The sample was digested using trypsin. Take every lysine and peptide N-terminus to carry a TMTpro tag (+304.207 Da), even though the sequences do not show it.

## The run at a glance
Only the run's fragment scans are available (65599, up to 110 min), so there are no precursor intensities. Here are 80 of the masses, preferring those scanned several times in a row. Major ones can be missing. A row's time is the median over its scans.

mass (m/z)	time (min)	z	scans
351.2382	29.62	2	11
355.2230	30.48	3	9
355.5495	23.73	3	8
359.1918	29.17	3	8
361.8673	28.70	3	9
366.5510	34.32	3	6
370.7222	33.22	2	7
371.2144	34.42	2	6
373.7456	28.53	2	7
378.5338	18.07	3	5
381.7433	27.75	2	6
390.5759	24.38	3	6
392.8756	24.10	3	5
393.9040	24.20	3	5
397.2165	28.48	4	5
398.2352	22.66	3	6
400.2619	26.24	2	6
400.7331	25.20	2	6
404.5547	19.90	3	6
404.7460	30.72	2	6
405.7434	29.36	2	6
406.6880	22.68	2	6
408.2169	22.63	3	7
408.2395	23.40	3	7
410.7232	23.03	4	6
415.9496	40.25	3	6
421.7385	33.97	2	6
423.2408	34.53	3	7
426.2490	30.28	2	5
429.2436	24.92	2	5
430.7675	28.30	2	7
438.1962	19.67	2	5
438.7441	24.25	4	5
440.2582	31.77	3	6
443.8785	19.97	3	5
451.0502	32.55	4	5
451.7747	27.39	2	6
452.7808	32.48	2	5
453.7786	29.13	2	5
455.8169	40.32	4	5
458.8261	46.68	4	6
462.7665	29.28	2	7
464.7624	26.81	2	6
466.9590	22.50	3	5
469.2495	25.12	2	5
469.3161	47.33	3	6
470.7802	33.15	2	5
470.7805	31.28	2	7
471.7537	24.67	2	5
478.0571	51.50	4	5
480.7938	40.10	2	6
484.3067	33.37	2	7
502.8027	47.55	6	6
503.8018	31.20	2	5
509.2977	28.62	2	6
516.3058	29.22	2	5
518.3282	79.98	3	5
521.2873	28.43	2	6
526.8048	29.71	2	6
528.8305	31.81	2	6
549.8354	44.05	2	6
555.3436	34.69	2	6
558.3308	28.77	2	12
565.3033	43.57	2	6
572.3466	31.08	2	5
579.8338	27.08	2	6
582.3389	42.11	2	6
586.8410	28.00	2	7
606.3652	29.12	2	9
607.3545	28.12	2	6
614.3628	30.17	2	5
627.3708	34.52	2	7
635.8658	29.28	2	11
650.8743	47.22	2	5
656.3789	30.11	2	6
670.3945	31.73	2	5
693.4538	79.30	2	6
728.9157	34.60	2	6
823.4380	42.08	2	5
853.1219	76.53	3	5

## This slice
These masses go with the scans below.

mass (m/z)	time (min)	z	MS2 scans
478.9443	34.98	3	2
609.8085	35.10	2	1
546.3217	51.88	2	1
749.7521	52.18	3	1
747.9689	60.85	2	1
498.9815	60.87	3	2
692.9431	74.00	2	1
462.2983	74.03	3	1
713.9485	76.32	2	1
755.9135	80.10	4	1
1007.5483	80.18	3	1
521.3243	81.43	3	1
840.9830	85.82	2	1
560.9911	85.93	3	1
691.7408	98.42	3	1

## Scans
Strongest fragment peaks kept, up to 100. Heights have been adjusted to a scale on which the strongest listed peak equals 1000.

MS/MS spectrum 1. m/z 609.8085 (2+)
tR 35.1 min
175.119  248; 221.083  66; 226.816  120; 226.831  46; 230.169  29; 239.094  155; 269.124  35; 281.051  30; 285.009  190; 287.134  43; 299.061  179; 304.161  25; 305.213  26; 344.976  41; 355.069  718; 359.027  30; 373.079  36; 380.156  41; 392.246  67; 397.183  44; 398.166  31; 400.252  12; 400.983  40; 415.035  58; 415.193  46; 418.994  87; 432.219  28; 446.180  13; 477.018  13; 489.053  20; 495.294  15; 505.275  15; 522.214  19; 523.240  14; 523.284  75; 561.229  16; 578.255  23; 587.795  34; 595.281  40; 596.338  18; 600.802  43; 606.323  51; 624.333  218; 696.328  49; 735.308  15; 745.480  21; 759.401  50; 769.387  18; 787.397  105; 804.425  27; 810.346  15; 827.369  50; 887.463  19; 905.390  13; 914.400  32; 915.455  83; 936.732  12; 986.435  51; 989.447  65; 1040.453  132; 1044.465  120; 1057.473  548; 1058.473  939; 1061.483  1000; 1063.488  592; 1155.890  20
First choice: SMTYQER
Confidence: confident
Annotated peaks:
- y1, 175.119
- y2-NH3, 287.134
- y2, 304.161
- cleaved tag, 305.213
- b1, 392.246
- y3-NH3, 415.193
- y3, 432.219
- a2, 495.294
- b2-H2O, 505.275
- b2, 523.284
- y4-NH3, 578.255
- y4, 595.281
- a3, 596.338
- parent-H2O++, 600.802
- b3-H2O, 606.323
- b3, 624.333
- y5, 696.328
- a4, 759.401
- b4-H2O, 769.387
- b4, 787.397
- y6-NH3, 810.346
- y6, 827.369
- a5, 887.463
- b5, 915.455

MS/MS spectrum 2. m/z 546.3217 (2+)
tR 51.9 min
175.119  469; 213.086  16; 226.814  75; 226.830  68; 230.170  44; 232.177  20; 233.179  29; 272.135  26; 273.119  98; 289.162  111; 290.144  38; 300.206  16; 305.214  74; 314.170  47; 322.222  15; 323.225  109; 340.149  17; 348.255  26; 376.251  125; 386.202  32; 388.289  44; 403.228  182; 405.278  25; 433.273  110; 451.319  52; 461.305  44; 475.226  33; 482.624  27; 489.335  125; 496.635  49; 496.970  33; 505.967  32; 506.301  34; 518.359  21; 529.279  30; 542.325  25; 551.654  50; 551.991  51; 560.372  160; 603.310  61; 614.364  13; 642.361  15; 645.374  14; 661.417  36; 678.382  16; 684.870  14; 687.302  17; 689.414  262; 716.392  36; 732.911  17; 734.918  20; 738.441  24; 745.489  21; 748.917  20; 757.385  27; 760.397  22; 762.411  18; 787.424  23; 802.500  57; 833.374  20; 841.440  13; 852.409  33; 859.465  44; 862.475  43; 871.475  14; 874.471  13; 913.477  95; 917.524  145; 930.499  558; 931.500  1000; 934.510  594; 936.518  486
First choice: ALAEIDR
Confidence: confident
Annotated peaks:
- y1, 175.119
- y2-H2O, 272.135
- y2-NH3, 273.119
- y2, 290.144
- cleaved tag, 305.214
- internal LAE, 314.170
- a1, 348.255
- b1, 376.251
- y3-NH3, 386.202
- y3, 403.228
- b2, 489.335
- b3, 560.372
- y5, 603.310
- a4, 661.417
- b4, 689.414
- y6, 716.392
- b5, 802.500
- b6, 917.524

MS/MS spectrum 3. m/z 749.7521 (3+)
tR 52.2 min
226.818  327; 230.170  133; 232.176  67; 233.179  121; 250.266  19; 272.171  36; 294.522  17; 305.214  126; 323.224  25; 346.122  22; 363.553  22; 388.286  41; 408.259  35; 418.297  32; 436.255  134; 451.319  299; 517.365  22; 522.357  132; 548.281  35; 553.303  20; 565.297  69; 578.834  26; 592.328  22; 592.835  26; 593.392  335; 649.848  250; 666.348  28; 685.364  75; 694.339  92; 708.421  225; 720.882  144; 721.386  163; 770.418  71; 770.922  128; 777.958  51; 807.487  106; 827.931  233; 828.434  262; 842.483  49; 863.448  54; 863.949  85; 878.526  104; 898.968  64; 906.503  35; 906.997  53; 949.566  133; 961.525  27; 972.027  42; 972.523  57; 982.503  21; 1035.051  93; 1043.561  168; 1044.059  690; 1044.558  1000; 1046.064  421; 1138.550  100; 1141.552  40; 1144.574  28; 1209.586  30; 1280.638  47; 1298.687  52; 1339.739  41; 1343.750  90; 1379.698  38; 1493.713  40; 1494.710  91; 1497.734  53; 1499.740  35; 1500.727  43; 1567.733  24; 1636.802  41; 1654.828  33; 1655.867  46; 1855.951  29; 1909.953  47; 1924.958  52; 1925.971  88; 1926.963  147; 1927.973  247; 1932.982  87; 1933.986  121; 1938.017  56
First choice: MEEGKDAAVDAAK
Confidence: confident
Annotated peaks:
- cleaved tag, 305.214
- a1, 408.259
- b1, 436.255
- y1, 451.319
- y2, 522.357
- b2, 565.297
- b5++, 592.328
- b5++ isotope, 592.835
- y3, 593.392
- b6++, 649.848
- a3, 666.348
- b7++, 685.364
- b3, 694.339
- y4, 708.421
- b8++, 720.882
- b8++ isotope, 721.386
- b9++, 770.418
- b9++ isotope, 770.922
- y5, 807.487
- b10++, 827.931
- b10++ isotope, 828.434
- b11++, 863.448
- b11++ isotope, 863.949
- y6, 878.526
- b12++, 898.968
- y12++, 906.503
- y12++ isotope, 906.997
- y7, 949.566
- b6, 1298.687

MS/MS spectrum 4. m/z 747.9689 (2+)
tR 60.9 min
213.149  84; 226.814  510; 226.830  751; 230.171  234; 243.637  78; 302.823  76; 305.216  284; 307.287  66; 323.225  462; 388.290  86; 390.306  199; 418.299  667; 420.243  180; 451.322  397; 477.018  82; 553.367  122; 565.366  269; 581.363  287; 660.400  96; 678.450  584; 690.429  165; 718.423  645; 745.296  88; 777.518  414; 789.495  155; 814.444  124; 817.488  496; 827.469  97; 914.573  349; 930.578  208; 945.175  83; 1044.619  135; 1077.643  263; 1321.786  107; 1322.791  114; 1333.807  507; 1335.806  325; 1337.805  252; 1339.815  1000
First choice: LYHVLNK
Confidence: confident
Annotated peaks:
- cleaved tag, 305.216
- a1, 390.306
- b1, 418.299
- y1, 451.322
- a2, 553.367
- y2, 565.366
- b2, 581.363
- y3, 678.450
- a3, 690.429
- b3, 718.423
- y4, 777.518
- a4, 789.495
- b4, 817.488
- y5, 914.573
- b5, 930.578
- b6, 1044.619
- y6, 1077.643

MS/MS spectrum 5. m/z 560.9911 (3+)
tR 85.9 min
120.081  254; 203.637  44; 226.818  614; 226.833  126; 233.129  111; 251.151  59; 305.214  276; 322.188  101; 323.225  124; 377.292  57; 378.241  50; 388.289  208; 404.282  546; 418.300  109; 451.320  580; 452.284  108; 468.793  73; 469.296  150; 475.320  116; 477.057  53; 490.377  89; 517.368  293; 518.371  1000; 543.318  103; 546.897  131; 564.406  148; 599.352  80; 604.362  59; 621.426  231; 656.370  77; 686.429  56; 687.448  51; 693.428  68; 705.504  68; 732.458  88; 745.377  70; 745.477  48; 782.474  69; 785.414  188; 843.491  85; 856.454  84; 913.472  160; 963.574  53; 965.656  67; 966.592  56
First choice: FFGEAGFGLK
Confidence: confident
Annotated peaks:
- imm(F), 120.081
- cleaved tag, 305.214
- y1, 451.320
- b1, 452.284
- y2, 564.406
- b2, 599.352
- y3, 621.426
- b3, 656.370
- b4, 785.414
- b5, 856.454
- b6, 913.472

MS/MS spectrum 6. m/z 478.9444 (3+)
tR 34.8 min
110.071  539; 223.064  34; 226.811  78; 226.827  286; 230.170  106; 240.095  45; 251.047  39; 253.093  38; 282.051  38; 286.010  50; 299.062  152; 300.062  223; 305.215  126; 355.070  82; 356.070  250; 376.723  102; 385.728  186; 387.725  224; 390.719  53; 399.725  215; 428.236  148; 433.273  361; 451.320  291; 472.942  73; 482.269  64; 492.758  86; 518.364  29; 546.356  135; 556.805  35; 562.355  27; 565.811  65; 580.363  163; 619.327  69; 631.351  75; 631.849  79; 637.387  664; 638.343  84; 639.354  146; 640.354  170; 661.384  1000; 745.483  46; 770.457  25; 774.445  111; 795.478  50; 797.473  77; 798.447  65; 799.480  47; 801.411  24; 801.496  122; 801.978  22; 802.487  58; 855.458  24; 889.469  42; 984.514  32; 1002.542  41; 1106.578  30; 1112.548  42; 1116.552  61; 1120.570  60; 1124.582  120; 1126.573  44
First choice: QLDHGQ[+0.9840]K
Confidence: confident
Annotated peaks:
- imm(H), 110.071
- internal DH, 253.093
- cleaved tag, 305.215
- y4++, 387.725
- b4-H2O++, 390.719
- b4++, 399.725
- b5++, 428.236
- b1, 433.273
- y1, 451.320
- parent-H2O+++, 472.942
- b6++, 492.758
- a2, 518.364
- b2, 546.356
- y2-H2O, 562.355
- y2, 580.363
- y3, 637.387
- b3, 661.384
- y4, 774.445
- b4, 798.447
- b5, 855.458
- y5, 889.469
- b6, 984.514

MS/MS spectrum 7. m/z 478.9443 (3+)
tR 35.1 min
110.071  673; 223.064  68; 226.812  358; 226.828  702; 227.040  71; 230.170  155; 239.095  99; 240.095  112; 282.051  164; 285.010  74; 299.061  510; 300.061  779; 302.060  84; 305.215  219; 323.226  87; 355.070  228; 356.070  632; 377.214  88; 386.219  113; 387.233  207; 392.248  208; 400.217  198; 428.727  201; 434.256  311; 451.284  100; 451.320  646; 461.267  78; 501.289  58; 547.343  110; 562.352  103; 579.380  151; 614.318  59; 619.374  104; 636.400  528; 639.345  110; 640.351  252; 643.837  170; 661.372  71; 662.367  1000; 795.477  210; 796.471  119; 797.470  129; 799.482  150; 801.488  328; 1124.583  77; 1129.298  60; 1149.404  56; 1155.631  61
First choice: Q[+0.9840]LDHGQK
Confidence: confident
Annotated peaks:
- imm(H), 110.071
- cleaved tag, 305.215
- y4++, 387.233
- b4++, 400.217
- b5++, 428.727
- b1, 434.256
- y1, 451.320
- y6++, 501.289
- b2, 547.343
- y2-NH3, 562.352
- y2, 579.380
- y3-NH3, 619.374
- y3, 636.400
- b3, 662.367

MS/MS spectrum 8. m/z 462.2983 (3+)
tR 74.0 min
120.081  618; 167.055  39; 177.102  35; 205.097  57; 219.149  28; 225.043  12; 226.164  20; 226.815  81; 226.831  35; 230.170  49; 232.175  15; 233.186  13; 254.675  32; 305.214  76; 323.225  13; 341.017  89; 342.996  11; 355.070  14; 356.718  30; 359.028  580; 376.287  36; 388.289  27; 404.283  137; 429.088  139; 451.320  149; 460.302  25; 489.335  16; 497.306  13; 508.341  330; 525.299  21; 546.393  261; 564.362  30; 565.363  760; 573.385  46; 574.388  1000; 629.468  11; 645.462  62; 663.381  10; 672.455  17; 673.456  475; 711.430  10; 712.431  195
First choice: VGIVFGGK
Confidence: confident
Annotated peaks:
- imm(F), 120.081
- internal FG-CO, 177.102
- internal FG, 205.097
- y1++, 226.164
- y2++, 254.675
- cleaved tag, 305.214
- y4++, 356.718
- a1, 376.287
- b1, 404.283
- y1, 451.320
- y2, 508.341
- a3, 546.393
- y3, 565.363
- b3, 574.388
- a4, 645.462
- b4, 673.456
- y4, 712.431

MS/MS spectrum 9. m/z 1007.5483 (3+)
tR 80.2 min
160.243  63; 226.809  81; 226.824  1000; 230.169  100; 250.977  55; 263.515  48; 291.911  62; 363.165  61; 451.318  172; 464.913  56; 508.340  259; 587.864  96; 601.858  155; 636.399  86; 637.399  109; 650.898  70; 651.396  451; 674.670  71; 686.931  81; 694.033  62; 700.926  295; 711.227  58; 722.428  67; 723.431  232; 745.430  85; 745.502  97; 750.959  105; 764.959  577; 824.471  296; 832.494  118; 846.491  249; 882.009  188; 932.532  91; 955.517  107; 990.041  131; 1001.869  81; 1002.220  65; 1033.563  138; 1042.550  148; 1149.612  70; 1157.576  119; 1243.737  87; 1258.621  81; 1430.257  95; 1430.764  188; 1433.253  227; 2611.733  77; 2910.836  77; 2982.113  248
First choice: GFNKFVVQYATDSMTSQGK
Confidence: confident
Annotated peaks:
- internal QYA, 363.165
- y1, 451.318
- y2, 508.340
- b5++, 601.858
- y3, 636.399
- b6++, 651.396
- b7++, 700.926
- y4, 723.431
- b8++, 764.959
- y5, 824.471
- b9++, 846.491
- b10++, 882.009
- b11++, 932.532
- y6, 955.517
- b12++, 990.041
- parent-NH3+++, 1001.869
- b13++, 1033.563
- y7, 1042.550
- b15++, 1149.612
- y8, 1157.576
- y9, 1258.621

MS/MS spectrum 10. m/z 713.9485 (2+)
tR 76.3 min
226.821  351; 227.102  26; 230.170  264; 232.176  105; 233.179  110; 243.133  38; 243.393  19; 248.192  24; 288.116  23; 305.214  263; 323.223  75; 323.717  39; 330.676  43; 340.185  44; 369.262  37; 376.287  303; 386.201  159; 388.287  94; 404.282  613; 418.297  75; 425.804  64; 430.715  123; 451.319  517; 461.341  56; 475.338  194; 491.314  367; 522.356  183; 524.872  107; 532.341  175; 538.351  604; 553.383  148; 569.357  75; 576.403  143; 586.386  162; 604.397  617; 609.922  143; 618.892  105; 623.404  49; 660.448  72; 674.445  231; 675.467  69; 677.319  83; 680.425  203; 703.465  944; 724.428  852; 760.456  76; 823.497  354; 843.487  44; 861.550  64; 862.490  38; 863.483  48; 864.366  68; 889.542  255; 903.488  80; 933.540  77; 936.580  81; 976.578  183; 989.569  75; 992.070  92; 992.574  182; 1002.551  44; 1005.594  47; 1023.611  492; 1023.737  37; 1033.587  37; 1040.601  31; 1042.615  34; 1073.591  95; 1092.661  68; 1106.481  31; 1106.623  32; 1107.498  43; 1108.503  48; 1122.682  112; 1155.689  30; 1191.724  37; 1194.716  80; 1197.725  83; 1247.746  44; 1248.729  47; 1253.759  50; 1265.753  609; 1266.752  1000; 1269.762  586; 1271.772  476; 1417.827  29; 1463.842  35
First choice: VSLVWSK
Confidence: confident
Annotated peaks:
- cleaved tag, 305.214
- a1, 376.287
- b1, 404.282
- y1, 451.319
- b2, 491.314
- y2, 538.351
- a3, 576.403
- b3-H2O, 586.386
- b3, 604.397
- a4, 675.467
- b4, 703.465
- y3, 724.428
- y4, 823.497
- a5, 861.550
- b5, 889.542
- y5, 936.580
- b6, 976.578
- y6-H2O, 1005.594
- y6, 1023.611

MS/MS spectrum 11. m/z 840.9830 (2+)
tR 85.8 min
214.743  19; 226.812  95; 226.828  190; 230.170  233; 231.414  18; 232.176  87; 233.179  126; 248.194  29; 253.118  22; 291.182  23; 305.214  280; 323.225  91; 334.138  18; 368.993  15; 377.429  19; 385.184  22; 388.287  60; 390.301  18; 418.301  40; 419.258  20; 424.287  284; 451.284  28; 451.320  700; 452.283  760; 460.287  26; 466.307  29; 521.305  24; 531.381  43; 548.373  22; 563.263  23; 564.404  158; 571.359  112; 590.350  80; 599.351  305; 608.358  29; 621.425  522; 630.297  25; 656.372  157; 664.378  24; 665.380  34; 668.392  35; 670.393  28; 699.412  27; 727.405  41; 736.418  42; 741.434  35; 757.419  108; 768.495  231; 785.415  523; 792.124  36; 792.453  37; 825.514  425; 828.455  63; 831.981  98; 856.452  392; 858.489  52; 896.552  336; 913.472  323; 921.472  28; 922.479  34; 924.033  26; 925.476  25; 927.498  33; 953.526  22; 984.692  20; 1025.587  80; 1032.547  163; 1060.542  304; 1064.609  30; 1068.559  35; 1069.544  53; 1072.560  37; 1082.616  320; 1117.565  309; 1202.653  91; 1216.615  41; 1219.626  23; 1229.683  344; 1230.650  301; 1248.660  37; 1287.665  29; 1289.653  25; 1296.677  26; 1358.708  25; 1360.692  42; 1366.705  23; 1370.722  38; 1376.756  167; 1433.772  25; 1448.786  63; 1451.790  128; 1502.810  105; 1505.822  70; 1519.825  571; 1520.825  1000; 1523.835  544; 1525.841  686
The same neutral mass as scan 5, in a different charge state and at about the same time. Shared peaks include scan 5's b2, b3, b4, b5, b6, y1, y2 and y3.
First choice: FFGEAGFGLK
Confidence: confident
Annotated peaks:
- cleaved tag, 305.214
- internal FGE, 334.138
- a1, 424.287
- y1, 451.320
- b1, 452.283
- y2, 564.404
- a2, 571.359
- b2, 599.351
- y3, 621.425
- b3, 656.372
- a4, 757.419
- y4, 768.495
- b4, 785.415
- y5, 825.514
- a5, 828.455
- parent-H2O++, 831.981
- b5, 856.452
- y6, 896.552
- b6, 913.472
- y7, 1025.587
- a7, 1032.547
- b7, 1060.542
- y8-H2O, 1064.609
- y8, 1082.616
- b8, 1117.565
- a9, 1202.653
- y9, 1229.683
- b9, 1230.650

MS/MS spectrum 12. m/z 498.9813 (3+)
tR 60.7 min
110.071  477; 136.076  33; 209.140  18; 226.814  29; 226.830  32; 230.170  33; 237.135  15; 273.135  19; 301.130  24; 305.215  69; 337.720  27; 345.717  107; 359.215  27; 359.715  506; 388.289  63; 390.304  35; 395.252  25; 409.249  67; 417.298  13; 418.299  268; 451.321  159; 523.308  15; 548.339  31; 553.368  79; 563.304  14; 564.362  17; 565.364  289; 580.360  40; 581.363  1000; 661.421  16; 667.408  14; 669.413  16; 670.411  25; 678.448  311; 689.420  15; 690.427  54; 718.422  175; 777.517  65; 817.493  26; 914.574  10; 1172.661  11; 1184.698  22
The same neutral mass as scan 4, in a different charge state and at about the same time. Shared peaks include that scan's b2, b3, b4, y1, y2, y3, y4 and y5.
First choice: LYHVLNK
Confidence: confident
Annotated peaks:
- imm(H), 110.071
- imm(Y), 136.076
- internal HV-CO, 209.140
- internal HV, 237.135
- internal YH-CO, 273.135
- internal YH, 301.130
- cleaved tag, 305.215
- b3++, 359.715
- a1, 390.304
- b4++, 409.249
- b1, 418.299
- y1, 451.321
- y2-NH3, 548.339
- a2, 553.368
- y2, 565.364
- b2, 581.363
- y3-NH3, 661.421
- y3, 678.448
- a3, 690.427
- b3, 718.422
- y4, 777.517
- b4, 817.493
- y5, 914.574

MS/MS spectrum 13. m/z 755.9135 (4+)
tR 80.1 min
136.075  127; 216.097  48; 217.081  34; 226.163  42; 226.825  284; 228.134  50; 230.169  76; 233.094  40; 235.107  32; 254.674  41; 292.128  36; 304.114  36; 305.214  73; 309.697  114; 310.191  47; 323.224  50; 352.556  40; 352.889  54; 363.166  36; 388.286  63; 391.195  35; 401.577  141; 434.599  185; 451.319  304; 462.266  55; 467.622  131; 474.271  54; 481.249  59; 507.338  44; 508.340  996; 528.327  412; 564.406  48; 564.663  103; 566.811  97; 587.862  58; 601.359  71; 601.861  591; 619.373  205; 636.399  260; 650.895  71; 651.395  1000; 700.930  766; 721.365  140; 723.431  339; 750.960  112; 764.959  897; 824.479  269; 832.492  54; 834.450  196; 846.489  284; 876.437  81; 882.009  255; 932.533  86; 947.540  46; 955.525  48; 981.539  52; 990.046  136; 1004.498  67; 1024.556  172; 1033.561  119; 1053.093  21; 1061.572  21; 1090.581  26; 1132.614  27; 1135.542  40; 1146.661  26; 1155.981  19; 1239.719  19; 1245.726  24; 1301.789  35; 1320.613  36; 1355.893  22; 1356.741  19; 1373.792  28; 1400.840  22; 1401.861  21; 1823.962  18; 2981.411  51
The same neutral mass as scan 9, in a different charge state and at about the same time. The peaks in common include that scan's b12++, b13++, y1, y2, y3, y4, y5 and y6.
First choice: GFNKFVVQYATDSMTSQGK
Confidence: confident
Annotated peaks:
- imm(Y), 136.075
- internal SQ, 216.097
- internal TD, 217.081
- y1++, 226.163
- internal VQ, 228.134
- internal MT, 233.094
- internal YA, 235.107
- y2++, 254.674
- internal QY, 292.128
- internal TDS, 304.114
- cleaved tag, 305.214
- y3-NH3++, 310.191
- internal QYA, 363.166
- internal VQY, 391.195
- y1, 451.319
- internal FVVQ, 474.271
- y2, 508.340
- b4++, 528.327
- b5++, 601.861
- y3-NH3, 619.373
- y3, 636.399
- b6++, 651.395
- b7++, 700.930
- y4, 723.431
- b8++, 764.959
- y5, 824.479
- b9++, 846.489
- b10++, 882.009
- b11++, 932.533
- y6, 955.525
- b12-NH3++, 981.539
- b12++, 990.046
- b13++, 1033.561
- b6, 1301.789
- b7, 1400.840

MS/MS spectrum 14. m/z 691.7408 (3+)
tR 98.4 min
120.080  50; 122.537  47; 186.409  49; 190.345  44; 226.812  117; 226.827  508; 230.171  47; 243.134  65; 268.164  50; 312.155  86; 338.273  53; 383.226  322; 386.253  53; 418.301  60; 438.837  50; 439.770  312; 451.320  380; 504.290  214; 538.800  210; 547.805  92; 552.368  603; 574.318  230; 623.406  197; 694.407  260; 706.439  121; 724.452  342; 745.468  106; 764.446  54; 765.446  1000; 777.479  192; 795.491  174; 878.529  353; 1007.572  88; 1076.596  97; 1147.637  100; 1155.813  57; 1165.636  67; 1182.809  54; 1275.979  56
First choice: IFEALESALATATK
Confidence: confident
Annotated peaks:
- imm(F), 120.080
- internal LE, 243.134
- b1, 418.301
- y1, 451.320
- y2, 552.368
- y3, 623.406
- b3, 694.407
- y4-H2O, 706.439
- y4, 724.452
- b4, 765.446
- y5-H2O, 777.479
- y5, 795.491
- b5, 878.529
- b6, 1007.572
- b7-H2O, 1076.596
- b8-H2O, 1147.637
- b8, 1165.636

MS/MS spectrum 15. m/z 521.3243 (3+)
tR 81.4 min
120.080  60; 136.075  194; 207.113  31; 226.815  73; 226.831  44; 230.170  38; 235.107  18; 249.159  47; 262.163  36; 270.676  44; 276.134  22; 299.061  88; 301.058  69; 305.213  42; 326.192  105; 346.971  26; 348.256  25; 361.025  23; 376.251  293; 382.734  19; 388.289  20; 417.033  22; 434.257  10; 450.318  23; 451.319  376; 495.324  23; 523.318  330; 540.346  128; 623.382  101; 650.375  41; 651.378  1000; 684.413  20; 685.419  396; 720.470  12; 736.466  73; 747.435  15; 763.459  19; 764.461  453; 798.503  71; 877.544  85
First choice: AFQILYAK
Confidence: confident
Annotated peaks:
- imm(F), 120.080
- imm(Y), 136.075
- internal YA-CO, 207.113
- internal YA, 235.107
- internal FQ, 276.134
- cleaved tag, 305.213
- a1, 348.256
- b1, 376.251
- y1, 451.319
- a2, 495.324
- b2, 523.318
- a3, 623.382
- b3, 651.378
- y3, 685.419
- a4, 736.466
- b4-NH3, 747.435
- b4, 764.461
- y4, 798.503
- b5, 877.544

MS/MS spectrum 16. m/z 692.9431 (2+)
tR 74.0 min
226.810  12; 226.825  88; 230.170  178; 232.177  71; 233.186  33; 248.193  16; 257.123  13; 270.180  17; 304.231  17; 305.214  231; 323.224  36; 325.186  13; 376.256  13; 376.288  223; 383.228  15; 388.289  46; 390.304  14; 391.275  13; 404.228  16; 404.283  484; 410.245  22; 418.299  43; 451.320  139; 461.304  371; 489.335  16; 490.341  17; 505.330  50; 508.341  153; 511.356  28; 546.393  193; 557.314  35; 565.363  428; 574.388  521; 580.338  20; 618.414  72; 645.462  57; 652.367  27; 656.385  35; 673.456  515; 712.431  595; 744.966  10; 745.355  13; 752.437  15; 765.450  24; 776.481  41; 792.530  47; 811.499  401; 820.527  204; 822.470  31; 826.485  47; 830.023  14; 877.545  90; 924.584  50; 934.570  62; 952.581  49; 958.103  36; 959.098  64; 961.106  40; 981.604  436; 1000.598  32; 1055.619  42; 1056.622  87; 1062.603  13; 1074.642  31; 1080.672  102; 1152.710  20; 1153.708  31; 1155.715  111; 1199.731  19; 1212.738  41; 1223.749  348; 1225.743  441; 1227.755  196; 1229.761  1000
The same neutral mass as scan 8, in a different charge state and at about the same time. Shared peaks include scan 8's b1, b3, b4, y1, y2, y3 and y4.
First choice: VGIVFGGK
Confidence: confident
Annotated peaks:
- internal GIV, 270.180
- cleaved tag, 305.214
- a1, 376.288
- b1, 404.283
- y1, 451.320
- b2, 461.304
- y2, 508.341
- a3, 546.393
- y3, 565.363
- b3, 574.388
- a4, 645.462
- b4, 673.456
- y4, 712.431
- a5, 792.530
- y5, 811.499
- b5, 820.527
- b6, 877.545
- y6, 924.584
- b7, 934.570
- y7, 981.604

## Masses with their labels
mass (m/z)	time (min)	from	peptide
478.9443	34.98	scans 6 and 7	QLDHGQ[+0.9840]K
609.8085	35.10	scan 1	SMTYQER
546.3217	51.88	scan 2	ALAEIDR
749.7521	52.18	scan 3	MEEGKDAAVDAAK
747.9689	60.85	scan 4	LYHVLNK
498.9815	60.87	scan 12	LYHVLNK
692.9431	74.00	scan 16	VGIVFGGK
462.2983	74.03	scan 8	VGIVFGGK
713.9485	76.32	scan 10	VSLVWSK
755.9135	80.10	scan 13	GFNKFVVQYATDSMTSQGK
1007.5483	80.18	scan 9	GFNKFVVQYATDSMTSQGK
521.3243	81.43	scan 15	AFQILYAK
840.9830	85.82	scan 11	FFGEAGFGLK
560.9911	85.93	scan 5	FFGEAGFGLK
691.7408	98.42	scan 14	IFEALESALATATK